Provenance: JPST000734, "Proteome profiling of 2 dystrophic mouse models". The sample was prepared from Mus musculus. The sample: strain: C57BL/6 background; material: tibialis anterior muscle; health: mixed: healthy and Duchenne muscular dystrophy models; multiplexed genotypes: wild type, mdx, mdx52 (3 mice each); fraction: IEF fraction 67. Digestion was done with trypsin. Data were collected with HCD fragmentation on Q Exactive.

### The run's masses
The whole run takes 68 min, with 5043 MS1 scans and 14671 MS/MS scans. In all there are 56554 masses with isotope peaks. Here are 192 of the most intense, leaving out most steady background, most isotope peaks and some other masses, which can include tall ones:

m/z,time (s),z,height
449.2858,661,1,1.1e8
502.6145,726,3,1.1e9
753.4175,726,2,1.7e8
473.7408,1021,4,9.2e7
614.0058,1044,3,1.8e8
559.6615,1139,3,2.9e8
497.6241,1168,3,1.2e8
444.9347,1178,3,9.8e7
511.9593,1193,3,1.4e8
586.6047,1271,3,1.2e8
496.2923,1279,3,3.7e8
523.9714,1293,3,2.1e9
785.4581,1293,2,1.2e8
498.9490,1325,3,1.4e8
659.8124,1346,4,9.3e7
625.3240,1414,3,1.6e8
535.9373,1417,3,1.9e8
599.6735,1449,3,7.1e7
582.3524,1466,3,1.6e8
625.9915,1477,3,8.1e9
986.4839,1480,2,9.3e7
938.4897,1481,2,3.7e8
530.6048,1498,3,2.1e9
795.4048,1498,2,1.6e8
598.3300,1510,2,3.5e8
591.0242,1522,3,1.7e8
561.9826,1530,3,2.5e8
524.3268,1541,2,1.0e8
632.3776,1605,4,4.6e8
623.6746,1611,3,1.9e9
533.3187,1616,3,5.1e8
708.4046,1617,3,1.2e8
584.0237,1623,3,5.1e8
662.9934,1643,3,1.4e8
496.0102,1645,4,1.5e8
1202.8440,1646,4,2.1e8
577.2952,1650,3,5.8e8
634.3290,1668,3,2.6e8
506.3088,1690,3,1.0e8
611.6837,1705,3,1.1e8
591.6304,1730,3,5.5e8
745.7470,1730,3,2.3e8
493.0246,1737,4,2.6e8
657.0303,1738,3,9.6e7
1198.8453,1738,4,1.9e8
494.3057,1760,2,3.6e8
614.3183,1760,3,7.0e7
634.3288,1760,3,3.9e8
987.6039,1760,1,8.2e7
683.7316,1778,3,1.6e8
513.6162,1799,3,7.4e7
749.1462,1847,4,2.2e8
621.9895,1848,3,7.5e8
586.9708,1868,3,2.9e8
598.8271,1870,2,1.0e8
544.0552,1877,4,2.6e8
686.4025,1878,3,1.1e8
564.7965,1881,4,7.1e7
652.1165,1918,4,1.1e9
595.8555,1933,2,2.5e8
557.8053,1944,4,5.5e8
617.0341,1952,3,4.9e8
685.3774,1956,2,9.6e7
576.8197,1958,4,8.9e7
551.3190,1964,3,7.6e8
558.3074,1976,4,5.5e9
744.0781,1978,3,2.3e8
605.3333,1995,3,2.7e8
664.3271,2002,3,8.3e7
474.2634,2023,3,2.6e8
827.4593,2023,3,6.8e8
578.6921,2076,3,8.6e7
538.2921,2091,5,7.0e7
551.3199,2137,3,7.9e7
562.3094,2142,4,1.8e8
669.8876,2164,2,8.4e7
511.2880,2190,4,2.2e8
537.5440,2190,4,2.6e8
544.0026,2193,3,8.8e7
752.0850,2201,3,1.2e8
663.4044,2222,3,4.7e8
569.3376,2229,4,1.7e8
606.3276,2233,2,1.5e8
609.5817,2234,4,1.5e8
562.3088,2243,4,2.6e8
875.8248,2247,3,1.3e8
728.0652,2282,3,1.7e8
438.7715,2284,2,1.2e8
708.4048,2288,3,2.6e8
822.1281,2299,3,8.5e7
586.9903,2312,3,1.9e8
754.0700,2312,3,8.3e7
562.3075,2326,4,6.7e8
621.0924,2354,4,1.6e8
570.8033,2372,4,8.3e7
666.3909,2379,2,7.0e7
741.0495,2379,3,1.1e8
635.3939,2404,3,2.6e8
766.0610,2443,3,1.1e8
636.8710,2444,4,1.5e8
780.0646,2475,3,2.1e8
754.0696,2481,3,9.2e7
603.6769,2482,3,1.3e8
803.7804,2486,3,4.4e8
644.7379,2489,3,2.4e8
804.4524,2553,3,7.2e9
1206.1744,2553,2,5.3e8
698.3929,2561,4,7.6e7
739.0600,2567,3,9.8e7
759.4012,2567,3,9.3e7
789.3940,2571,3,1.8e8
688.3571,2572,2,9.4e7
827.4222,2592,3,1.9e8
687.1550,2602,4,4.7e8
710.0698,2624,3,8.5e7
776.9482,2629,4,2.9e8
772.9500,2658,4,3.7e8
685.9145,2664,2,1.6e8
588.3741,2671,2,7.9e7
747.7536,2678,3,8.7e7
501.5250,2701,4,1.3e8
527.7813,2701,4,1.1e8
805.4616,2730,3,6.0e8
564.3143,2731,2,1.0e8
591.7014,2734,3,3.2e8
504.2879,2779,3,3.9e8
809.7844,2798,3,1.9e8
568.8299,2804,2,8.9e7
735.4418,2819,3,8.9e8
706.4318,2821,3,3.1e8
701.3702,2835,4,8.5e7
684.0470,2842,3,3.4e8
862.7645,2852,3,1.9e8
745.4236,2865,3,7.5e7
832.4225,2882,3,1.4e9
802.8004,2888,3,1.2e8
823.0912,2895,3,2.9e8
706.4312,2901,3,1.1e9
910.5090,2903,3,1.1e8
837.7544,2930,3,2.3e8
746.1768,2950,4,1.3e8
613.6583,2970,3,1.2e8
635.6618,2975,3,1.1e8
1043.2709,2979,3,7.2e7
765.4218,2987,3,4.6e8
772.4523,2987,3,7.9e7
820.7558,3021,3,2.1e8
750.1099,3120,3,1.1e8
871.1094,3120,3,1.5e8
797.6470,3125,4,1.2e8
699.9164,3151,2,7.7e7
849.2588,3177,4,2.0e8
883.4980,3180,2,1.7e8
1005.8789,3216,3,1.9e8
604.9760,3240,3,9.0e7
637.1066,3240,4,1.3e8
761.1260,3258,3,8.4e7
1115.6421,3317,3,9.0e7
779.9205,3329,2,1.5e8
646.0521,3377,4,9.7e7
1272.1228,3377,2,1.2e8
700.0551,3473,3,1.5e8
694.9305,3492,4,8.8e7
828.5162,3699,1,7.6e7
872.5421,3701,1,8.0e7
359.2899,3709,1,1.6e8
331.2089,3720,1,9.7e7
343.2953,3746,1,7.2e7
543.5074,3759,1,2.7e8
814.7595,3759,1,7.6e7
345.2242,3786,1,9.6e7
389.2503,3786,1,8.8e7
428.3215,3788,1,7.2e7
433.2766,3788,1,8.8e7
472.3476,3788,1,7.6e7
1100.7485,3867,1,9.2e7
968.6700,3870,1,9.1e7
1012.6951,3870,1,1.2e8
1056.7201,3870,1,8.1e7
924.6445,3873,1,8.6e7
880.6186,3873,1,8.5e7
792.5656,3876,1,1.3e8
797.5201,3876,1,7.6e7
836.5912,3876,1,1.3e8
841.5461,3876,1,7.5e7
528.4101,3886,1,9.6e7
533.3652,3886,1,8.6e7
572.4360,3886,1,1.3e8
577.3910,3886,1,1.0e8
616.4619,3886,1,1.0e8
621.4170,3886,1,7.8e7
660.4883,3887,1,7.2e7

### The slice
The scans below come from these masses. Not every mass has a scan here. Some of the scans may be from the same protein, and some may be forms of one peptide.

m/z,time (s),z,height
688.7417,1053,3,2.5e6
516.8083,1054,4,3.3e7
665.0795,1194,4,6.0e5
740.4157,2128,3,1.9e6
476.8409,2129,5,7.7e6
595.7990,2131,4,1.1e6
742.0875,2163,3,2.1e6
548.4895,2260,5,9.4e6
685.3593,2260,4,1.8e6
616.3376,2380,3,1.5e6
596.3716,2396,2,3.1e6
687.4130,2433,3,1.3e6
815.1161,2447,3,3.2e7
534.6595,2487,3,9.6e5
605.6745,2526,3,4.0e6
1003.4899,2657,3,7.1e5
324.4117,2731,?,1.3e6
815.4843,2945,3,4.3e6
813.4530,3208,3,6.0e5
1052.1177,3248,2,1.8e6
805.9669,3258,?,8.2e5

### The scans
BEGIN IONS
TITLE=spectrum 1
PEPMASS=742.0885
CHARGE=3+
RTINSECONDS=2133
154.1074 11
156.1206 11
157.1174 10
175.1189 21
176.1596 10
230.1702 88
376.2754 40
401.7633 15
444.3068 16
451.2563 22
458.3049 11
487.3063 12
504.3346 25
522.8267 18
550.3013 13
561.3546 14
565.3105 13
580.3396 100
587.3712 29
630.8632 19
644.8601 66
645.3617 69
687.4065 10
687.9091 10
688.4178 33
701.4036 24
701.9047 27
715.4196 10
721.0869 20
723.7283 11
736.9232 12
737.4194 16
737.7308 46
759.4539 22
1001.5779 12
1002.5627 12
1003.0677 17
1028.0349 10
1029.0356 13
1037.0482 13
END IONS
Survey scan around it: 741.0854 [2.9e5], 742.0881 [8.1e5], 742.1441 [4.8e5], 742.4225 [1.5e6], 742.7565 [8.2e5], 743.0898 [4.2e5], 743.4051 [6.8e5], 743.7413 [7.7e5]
Ranked matches:
  (+229.16)-SK(+229.16)QLEDELATM(+15.99)QK(+229.16)	0.99
Protein: Tropomyosin alpha-3 chain (Tpm3, P21107)
Fragment annotation:
- 230.1702: intact tag
- 376.2754: y1
- 401.7633: b3^2+
- 458.3049: b4^2+
- 487.3063: y2-NH3
- 504.3346: y2
- 522.8267: b5^2+
- 580.3396: b6^2+
- 587.3712: y3-CH4SO
- 644.8601: b7^2+
- 645.3617: b7^2+ isotope
- 688.4178: y4-CH4SO
- 701.4036: b8^2+
- 701.9047: b8^2+ isotope
- 736.9232: b9^2+
- 737.4194: b9^2+ isotope
- 759.4539: y5-CH4SO
- 1001.5779: y7-CH4SO

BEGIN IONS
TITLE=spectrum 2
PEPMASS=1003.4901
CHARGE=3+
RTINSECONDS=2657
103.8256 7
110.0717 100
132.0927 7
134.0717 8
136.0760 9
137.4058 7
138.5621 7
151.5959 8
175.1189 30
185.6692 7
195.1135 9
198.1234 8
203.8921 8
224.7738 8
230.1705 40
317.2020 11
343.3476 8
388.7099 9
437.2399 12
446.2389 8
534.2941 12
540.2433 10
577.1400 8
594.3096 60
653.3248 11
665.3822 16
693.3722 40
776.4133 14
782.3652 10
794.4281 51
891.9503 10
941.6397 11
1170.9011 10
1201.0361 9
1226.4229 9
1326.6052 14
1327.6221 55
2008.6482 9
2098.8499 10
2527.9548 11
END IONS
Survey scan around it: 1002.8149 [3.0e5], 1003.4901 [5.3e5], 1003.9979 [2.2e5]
Ranked matches:
  (+229.16)-SYNVTPPPIEESHPYFHEIYSDR at M+2	0.90
Protein: Bisphosphoglycerate mutase (Bpgm, P15327)
Fragment annotation:
- 110.0717: Imm-H
- 136.0760: Imm-Y
- 175.1189: y1
- 195.1135: int(PP)
- 230.1705: intact tag
- 317.2020: b1
- 437.2399: int(PPIE)
- 534.2941: int(PPPIE)
- 540.2433: y4
- 594.3096: b3
- 653.3248: y5
- 665.3822: a4
- 693.3722: b4
- 776.4133: b5-H2O
- 782.3652: y6
- 794.4281: b5
- 1326.6052: y10

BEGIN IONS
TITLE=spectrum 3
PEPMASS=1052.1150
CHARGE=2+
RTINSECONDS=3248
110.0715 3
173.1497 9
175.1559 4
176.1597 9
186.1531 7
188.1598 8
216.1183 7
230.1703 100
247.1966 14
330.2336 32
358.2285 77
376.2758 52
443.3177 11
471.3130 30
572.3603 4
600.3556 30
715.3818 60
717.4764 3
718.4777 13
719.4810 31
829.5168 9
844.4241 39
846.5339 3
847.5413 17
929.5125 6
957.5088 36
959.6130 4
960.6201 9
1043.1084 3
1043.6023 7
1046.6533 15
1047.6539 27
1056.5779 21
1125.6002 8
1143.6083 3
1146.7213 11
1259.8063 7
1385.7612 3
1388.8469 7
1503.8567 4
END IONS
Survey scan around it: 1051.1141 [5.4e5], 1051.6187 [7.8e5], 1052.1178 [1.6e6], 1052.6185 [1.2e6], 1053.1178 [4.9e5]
Ranked matches:
  (+229.16)-QLEDELAT(-18.01)MQK(+229.16)K(+229.16)	0.80
  anything else	0.20
Protein: Tropomyosin alpha-3 chain (Tpm3, P21107), if the peptide is right
Fragment annotation:
- 230.1703: intact tag
- 330.2336: a1
- 358.2285: b1
- 376.2758: y1
- 443.3177: a2
- 471.3130: b2
- 572.3603: a3
- 600.3556: b3
- 715.3818: b4
- 844.4241: b5
- 929.5125: a6
- 957.5088: b6
- 1043.1084: precursor-H2O^2+
- 1043.6023: precursor-NH3^2+
- 1503.8567: y9

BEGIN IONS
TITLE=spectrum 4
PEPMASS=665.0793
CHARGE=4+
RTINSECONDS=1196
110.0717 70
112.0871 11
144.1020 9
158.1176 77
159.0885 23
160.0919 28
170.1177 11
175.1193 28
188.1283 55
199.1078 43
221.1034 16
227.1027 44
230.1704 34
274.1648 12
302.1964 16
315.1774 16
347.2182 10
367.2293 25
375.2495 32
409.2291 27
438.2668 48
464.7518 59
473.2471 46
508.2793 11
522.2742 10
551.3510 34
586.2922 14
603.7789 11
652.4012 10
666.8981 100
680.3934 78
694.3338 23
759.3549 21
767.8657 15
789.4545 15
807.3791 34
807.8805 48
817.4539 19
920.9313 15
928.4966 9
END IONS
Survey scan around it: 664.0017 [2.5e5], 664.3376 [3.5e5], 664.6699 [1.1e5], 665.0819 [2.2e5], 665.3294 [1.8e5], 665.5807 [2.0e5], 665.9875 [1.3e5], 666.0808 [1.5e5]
Ranked matches:
  (+229.16)-HALEHPEPESEQN(+0.98)GLERPGSGR at M+1	0.90
Protein: Ankyrin repeat domain-containing protein 2 (Ankrd2, Q9WV06)
Fragment annotation:
- 110.0717: Imm-H
- 112.0871: Imm-R-NH3
- 160.0919: y3^2+
- 175.1193: y1
- 199.1078: int(PE-CO)
- 227.1027: int(PE)
- 230.1704: intact tag
- 315.1774: y6^2+
- 367.2293: b1
- 409.2291: b5^2+
- 438.2668: b2
- 464.7518: y9^2+
- 473.2471: y5
- 522.2742: b7^2+
- 551.3510: b3
- 586.2922: y11^2+
- 652.4012: a4
- 680.3934: b4
- 694.3338: y13^2+
- 789.4545: a5
- 817.4539: b5
- 928.4966: y9

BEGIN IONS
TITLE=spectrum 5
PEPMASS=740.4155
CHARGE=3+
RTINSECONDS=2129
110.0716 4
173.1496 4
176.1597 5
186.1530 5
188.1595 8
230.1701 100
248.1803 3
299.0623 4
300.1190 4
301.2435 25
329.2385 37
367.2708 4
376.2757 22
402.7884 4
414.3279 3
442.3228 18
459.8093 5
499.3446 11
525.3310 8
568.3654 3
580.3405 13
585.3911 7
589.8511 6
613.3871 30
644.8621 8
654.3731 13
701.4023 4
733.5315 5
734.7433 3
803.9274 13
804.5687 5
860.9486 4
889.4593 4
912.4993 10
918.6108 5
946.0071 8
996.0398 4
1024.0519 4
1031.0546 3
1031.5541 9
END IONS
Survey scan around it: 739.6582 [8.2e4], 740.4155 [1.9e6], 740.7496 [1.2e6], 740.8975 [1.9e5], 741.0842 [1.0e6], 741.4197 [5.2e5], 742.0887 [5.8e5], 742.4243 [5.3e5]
Ranked matches:
  (+229.16)-VLGNPSN(+0.98)EEMNAK(+229.16)K(+229.16)	0.98
Protein: Myosin light chain 1/3, skeletal muscle isoform (Myl1, P05977)
Fragment annotation:
- 230.1701: intact tag
- 300.1190: int(PSN(+0.98))
- 301.2435: a1
- 329.2385: b1
- 367.2708: y2^2+
- 376.2757: y1
- 402.7884: y3^2+
- 414.3279: a2
- 442.3228: b2
- 459.8093: y4^2+
- 499.3446: b3
- 525.3310: y5^2+
- 585.3911: a4
- 589.8511: y6^2+
- 613.3871: b4
- 654.3731: y7^2+
- 733.5315: y2
- 734.7433: precursor-NH3^3+
- 803.9274: y10^2+
- 804.5687: y3
- 860.9486: y11^2+
- 889.4593: y12^2+
- 912.4993: b7
- 918.6108: y4
- 946.0071: y13^2+

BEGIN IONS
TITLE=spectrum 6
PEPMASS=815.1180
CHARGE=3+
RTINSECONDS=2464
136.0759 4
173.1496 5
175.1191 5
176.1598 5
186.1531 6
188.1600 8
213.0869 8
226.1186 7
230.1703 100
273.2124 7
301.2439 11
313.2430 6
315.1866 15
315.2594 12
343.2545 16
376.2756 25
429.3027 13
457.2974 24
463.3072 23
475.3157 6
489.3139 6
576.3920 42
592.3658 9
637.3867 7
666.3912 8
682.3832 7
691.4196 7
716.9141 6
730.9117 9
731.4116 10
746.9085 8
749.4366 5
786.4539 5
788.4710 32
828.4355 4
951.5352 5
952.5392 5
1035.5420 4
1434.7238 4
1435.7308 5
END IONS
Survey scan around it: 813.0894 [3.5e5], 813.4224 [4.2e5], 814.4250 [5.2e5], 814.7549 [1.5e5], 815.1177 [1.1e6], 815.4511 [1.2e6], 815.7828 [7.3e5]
Ranked matches: no confident match

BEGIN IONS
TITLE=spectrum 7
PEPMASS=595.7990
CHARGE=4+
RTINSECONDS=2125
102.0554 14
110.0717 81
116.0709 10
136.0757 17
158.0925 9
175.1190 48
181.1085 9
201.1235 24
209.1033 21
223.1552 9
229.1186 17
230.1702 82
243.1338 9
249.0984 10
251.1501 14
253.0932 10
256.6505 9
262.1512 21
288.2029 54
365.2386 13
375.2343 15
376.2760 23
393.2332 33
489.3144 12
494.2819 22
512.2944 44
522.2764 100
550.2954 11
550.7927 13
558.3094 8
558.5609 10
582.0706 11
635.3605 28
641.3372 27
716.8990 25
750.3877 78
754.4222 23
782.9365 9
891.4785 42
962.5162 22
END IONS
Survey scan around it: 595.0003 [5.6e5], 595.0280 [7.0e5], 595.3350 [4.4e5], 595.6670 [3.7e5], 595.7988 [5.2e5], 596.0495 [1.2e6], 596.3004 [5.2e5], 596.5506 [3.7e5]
Ranked matches:
  (+229.16)-YEIDLDTSDHAHLEHISR	0.99
Protein: ATP-dependent 6-phosphofructokinase, muscle type (Pfkm, P47857)
Fragment annotation:
- 102.0554: Imm-E
- 110.0717: Imm-H
- 136.0757: Imm-Y
- 158.0925: y1-NH3
- 175.1190: y1
- 181.1085: int(HA-CO)
- 201.1235: int(IS)
- 209.1033: int(HA)
- 223.1552: int(HL-CO)
- 229.1186: int(ID)
- 230.1702: intact tag
- 243.1338: int(EI)
- 251.1501: int(HL)
- 253.0932: int(DH)
- 256.6505: y4^2+
- 262.1512: y2
- 365.2386: a1
- 375.2343: y3
- 393.2332: b1
- 494.2819: a2
- 512.2944: y4
- 522.2764: b2
- 550.2954: y9^2+
- 550.7927: y9^2+ isotope
- 635.3605: b3
- 641.3372: y5
- 750.3877: b4
- 754.4222: y6
- 891.4785: y7
- 962.5162: y8

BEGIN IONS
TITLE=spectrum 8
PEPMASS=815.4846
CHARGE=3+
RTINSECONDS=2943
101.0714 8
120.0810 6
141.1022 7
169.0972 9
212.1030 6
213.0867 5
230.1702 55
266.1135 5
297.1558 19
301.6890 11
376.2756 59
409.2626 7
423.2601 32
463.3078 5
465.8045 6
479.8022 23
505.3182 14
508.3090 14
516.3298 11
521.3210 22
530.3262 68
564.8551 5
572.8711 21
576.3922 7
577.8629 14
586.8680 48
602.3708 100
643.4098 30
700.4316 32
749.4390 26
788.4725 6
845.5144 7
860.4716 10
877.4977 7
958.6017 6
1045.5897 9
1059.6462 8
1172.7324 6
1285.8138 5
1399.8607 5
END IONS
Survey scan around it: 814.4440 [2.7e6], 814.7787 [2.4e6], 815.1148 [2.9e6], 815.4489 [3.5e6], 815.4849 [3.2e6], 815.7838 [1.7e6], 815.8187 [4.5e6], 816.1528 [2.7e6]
Ranked matches:
  (+229.16)-EK(+229.16)EITIINPAQFPEK(+229.16)	0.99
Protein: Translation factor Guf1, mitochondrial (Guf1, Q8C3X4)
Fragment annotation:
- 101.0714: Imm-Q
- 120.0810: Imm-F
- 141.1022: int(PA-CO)
- 169.0972: int(PA)
- 212.1030: int(NP)
- 230.1702: intact tag
- 297.1558: int(PAQ)
- 301.6890: y3^2+
- 376.2756: y1
- 423.2601: b3^2+
- 479.8022: b4^2+
- 505.3182: y2
- 521.3210: b5-H2O^2+
- 530.3262: b5^2+
- 577.8629: b6-H2O^2+
- 586.8680: b6^2+
- 602.3708: y3
- 643.4098: b7^2+
- 700.4316: b8^2+
- 749.4390: y4
- 845.5144: b3
- 860.4716: y5-NH3
- 877.4977: y5
- 958.6017: b4
- 1045.5897: y7
- 1059.6462: b5
- 1172.7324: b6
- 1285.8138: b7
- 1399.8607: b8

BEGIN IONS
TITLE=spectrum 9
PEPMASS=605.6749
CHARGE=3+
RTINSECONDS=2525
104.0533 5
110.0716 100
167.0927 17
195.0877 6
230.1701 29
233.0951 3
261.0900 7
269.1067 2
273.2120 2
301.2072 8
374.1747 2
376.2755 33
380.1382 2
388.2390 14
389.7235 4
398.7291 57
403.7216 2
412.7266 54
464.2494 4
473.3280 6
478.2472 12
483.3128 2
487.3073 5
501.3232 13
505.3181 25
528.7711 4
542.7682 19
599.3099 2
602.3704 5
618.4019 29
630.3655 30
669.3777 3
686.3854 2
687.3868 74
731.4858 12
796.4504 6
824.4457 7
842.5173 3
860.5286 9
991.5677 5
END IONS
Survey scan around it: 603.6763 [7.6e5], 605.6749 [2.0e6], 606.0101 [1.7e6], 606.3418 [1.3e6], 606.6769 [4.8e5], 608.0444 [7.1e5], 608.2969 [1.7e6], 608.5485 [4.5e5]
Ranked matches:
  (+229.16)-ASLEGHMEILEK(+229.16)	0.99
Protein: Ankyrin repeat domain-containing protein 2 (Ankrd2, Q9WV06)
Fragment annotation:
- 104.0533: Imm-M
- 110.0716: Imm-H
- 167.0927: int(GH-CO)
- 195.0877: int(GH)
- 230.1701: intact tag
- 233.0951: int(ME-CO)
- 261.0900: int(ME)
- 269.1067: int(HM)
- 273.2120: a1
- 301.2072: b1
- 374.1747: int(MEI)
- 376.2755: y1
- 388.2390: b2
- 403.7216: b6-H2O^2+
- 412.7266: b6^2+
- 473.3280: a3
- 478.2472: b7^2+
- 483.3128: b3-H2O
- 487.3073: y2-H2O
- 501.3232: b3
- 505.3181: y2
- 542.7682: b8^2+
- 599.3099: b9^2+
- 602.3704: a4
- 618.4019: y3
- 630.3655: b4
- 669.3777: b5-H2O
- 687.3868: b5
- 731.4858: y4
- 796.4504: a6
- 824.4457: b6
- 842.5173: y5-H2O
- 860.5286: y5
- 991.5677: y6

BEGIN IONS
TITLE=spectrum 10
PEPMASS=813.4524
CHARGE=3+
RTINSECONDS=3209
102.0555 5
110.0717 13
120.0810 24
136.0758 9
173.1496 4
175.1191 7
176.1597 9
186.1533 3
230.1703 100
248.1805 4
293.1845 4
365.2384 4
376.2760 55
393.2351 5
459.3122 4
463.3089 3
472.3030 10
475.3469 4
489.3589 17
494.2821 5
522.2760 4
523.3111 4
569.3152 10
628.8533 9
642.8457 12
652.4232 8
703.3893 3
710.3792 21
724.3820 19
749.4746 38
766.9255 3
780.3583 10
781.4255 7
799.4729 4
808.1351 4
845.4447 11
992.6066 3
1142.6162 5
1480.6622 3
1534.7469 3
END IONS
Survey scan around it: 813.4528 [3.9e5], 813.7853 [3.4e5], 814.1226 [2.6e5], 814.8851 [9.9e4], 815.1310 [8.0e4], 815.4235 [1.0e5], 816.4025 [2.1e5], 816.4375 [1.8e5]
Ranked matches: no reliable match

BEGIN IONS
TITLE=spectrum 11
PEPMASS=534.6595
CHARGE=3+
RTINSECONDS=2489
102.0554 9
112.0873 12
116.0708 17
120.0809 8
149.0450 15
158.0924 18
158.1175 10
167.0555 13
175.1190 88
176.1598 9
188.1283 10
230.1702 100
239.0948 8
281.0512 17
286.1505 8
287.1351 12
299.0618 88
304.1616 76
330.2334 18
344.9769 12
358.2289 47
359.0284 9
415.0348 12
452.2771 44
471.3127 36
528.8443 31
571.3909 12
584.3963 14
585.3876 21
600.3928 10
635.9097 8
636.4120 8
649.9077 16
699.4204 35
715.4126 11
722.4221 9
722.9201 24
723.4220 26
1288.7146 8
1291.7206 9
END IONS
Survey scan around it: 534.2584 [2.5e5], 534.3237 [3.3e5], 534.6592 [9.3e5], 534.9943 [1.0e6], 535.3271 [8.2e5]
Ranked matches:
  (+229.16)-QLIDK(+229.16)LEER	0.99
Protein: CDK5 and ABL1 enzyme substrate 2 (Cables2, Q8K3M5)
Fragment annotation:
- 102.0554: Imm-E
- 112.0873: Imm-R-NH3
- 158.0924: y1-NH3
- 175.1190: y1
- 230.1702: intact tag
- 286.1505: y2-H2O
- 287.1351: y2-NH3
- 304.1616: y2
- 330.2334: a1
- 358.2289: b1
- 452.2771: y5^2+
- 471.3127: b2
- 528.8443: b5^2+
- 584.3963: b3
- 585.3876: b6^2+
- 600.3928: int(K(+229.16)LE)
- 649.9077: b7^2+
- 699.4204: b4

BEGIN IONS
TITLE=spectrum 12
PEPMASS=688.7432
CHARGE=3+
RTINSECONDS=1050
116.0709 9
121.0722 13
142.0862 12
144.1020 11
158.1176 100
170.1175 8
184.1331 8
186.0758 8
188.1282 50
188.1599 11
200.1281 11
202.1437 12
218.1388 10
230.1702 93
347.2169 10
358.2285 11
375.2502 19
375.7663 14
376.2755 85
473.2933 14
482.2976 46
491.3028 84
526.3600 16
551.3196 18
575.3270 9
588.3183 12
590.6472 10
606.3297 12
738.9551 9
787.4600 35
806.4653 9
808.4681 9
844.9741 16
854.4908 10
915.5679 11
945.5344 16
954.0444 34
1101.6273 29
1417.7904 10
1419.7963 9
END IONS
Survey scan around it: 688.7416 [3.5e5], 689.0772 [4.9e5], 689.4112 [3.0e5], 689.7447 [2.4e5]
Ranked matches:
  (+229.16)-QK(+229.16)AEADK(+229.16)N(+0.98)DK(+229.16)	0.99
Protein: Heat shock protein HSP 90-beta (Hsp90ab1, P11499) (or a close relative)
Fragment annotation:
- 230.1702: intact tag
- 358.2285: b1
- 376.2755: y1
- 473.2933: y2-H2O
- 482.2976: y4^2+
- 491.3028: y2
- 551.3196: b6^2+
- 575.3270: y6^2+
- 588.3183: y3-H2O
- 606.3297: y3
- 787.4600: b8^2+
- 844.9741: b9^2+
- 915.5679: b4
- 1101.6273: b6

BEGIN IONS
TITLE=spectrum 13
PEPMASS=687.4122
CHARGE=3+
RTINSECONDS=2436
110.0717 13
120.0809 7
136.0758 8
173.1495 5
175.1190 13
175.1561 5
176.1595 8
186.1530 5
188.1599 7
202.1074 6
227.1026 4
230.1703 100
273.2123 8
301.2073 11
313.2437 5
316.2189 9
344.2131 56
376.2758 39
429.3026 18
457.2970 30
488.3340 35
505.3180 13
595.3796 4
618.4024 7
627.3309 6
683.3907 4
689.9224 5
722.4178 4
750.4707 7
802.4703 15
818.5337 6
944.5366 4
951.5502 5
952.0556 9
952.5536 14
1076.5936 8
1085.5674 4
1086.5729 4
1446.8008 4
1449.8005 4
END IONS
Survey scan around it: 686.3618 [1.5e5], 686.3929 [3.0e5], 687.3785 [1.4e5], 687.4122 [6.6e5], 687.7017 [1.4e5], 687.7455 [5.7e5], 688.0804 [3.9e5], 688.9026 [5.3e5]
Ranked matches:
  (+229.16)-NLPESTVDK(+229.16)LEK(+229.16)	0.99
Protein: Phosphatidate phosphatase LPIN3 (Lpin3, Q99PI4)
Fragment annotation:
- 227.1026: int(PE)
- 230.1703: intact tag
- 316.2189: a1
- 344.2131: b1
- 376.2758: y1
- 429.3026: a2
- 457.2970: b2
- 488.3340: y4^2+
- 505.3180: y2
- 595.3796: y6^2+
- 618.4024: y3
- 683.3907: b4
- 802.4703: y10^2+
- 1085.5674: b8
- 1086.5729: b8 isotope

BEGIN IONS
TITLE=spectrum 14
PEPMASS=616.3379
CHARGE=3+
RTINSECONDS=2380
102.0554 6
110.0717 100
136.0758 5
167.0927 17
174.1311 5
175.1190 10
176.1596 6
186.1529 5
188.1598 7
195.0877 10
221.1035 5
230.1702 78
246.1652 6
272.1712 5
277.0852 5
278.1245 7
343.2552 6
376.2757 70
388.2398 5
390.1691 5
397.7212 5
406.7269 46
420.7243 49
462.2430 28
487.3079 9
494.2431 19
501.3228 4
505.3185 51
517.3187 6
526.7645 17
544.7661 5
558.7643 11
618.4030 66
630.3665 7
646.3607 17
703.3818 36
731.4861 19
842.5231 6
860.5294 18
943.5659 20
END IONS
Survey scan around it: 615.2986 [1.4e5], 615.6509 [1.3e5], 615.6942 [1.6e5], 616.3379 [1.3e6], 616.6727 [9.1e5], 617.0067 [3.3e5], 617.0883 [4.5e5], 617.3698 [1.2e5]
Ranked matches: no reliable match

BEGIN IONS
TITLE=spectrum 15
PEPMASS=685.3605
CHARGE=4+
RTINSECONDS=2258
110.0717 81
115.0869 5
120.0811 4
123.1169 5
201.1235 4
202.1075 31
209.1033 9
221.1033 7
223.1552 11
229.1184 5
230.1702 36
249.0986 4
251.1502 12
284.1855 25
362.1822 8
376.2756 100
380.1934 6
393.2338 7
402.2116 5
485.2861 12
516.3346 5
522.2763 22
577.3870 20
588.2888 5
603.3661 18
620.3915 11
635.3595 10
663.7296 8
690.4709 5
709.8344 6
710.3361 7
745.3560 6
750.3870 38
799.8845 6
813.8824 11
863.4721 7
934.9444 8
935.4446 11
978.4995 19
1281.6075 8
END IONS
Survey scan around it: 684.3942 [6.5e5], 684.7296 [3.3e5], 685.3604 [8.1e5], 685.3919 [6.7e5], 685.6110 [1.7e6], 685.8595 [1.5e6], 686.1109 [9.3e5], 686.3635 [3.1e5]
Relative to scan 7, this peptide measures about 358.25 Da heavier. Shared peaks include scan 7's b1, b2, b3 and b4. Shifted by that mass: scan 7's y2 to 620.3915 (y3 here).
Ranked matches:
  (+229.16)-YEIDLDTSDHAHLEHISR(+0.98)K(+229.16)	0.90
Protein: ATP-dependent 6-phosphofructokinase, muscle type (Pfkm, P47857)
Fragment annotation:
- 110.0717: Imm-H
- 201.1235: int(IS)
- 209.1033: int(HA)
- 223.1552: int(HL-CO)
- 229.1184: int(ID)
- 230.1702: intact tag
- 251.1502: int(HL)
- 362.1822: int(HLE-H2O)
- 376.2756: y1
- 380.1934: int(HLE)
- 393.2338: b1
- 516.3346: y2-NH3
- 522.2763: b2
- 603.3661: y3-NH3
- 620.3915: y3
- 635.3595: b3
- 709.8344: b10^2+
- 710.3361: b10^2+ isotope
- 745.3560: b11^2+
- 750.3870: b4
- 813.8824: b12^2+
- 863.4721: b5
- 934.9444: b14^2+
- 935.4446: b14^2+ isotope
- 978.4995: b6
- 1281.6075: b9

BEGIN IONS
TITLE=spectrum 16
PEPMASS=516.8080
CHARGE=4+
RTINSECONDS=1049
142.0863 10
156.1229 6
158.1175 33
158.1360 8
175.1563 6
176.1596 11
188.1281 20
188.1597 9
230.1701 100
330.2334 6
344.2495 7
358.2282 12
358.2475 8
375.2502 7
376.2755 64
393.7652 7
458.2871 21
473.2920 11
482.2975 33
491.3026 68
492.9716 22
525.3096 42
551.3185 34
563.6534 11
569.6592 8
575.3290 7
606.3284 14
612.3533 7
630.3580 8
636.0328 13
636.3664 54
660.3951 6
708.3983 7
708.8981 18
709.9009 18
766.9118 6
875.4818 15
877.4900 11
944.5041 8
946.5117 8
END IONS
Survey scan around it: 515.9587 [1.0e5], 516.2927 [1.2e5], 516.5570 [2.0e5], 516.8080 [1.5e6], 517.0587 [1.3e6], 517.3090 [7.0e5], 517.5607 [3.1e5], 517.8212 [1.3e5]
The same neutral mass as scan 12, at another charge and at about the same time. Recurring here: scan 12's b1, b6^2+, y1, y2, y3, y4^2+ and y6^2+.
Ranked matches:
  (+229.16)-QK(+229.16)AEADK(+229.16)N(+0.98)DK(+229.16)	0.99
Protein: Heat shock protein HSP 90-beta (Hsp90ab1, P11499) (or a close relative)
Fragment annotation:
- 230.1701: intact tag
- 330.2334: a1
- 358.2282: b1
- 358.2475: b2^2+
- 376.2755: y1
- 393.7652: b3^2+
- 458.2871: b4^2+
- 473.2920: y2-H2O
- 482.2975: y4^2+
- 491.3026: y2
- 525.3096: b8^3+
- 551.3185: b6^2+
- 563.6534: b9^3+
- 575.3290: y6^2+
- 606.3284: y3

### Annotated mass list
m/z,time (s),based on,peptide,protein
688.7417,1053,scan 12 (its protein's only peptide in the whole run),(+229.16)-QK(+229.16)AEADK(+229.16)N(+0.98)DK(+229.16),Hsp90ab1 (or a close relative) (rests on one peptide)
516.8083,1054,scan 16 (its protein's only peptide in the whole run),(+229.16)-QK(+229.16)AEADK(+229.16)N(+0.98)DK(+229.16),Hsp90ab1 (or a close relative) (rests on one peptide)
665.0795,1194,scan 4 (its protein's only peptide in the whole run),(+229.16)-HALEHPEPESEQN(+0.98)GLERPGSGR at M+1,Ankrd2 (rests on one peptide)
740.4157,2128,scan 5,(+229.16)-VLGNPSN(+0.98)EEMNAK(+229.16)K(+229.16),Myl1
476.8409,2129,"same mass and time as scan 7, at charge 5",(+229.16)-YEIDLDTSDHAHLEHISR,Pfkm
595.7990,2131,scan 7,(+229.16)-YEIDLDTSDHAHLEHISR,Pfkm
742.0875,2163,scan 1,(+229.16)-SK(+229.16)QLEDELATM(+15.99)QK(+229.16),Tpm3
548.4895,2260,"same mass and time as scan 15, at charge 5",(+229.16)-YEIDLDTSDHAHLEHISR(+0.98)K(+229.16),Pfkm
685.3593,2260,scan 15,(+229.16)-YEIDLDTSDHAHLEHISR(+0.98)K(+229.16),Pfkm
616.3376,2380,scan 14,unknown,-
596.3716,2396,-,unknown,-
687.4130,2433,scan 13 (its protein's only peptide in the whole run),(+229.16)-NLPESTVDK(+229.16)LEK(+229.16),Lpin3 (rests on one peptide)
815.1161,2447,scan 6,unknown,-
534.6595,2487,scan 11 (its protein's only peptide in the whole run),(+229.16)-QLIDK(+229.16)LEER,Cables2 (rests on one peptide)
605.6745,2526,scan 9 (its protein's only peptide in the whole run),(+229.16)-ASLEGHMEILEK(+229.16),Ankrd2 (rests on one peptide)
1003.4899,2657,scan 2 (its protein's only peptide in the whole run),(+229.16)-SYNVTPPPIEESHPYFHEIYSDR at M+2,Bpgm (rests on one peptide)
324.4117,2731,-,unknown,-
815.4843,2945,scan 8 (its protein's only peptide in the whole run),(+229.16)-EK(+229.16)EITIINPAQFPEK(+229.16),Guf1 (rests on one peptide)
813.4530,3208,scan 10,unknown,-
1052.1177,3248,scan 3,(+229.16)-QLEDELAT(-18.01)MQK(+229.16)K(+229.16) (uncertain),"Tpm3, if the peptide is right"
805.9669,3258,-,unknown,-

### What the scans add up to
- Scans 4 and 9: 2 peptides of Ankyrin repeat domain-containing protein 2 (Ankrd2, Q9WV06). These scans cover residues 157-168 and 298-319 of its 328 residues.
- Scans 7 and 15: 2 peptides of ATP-dependent 6-phosphofructokinase, muscle type (Pfkm, P47857). These scans cover residues 755-773 of its 780 residues.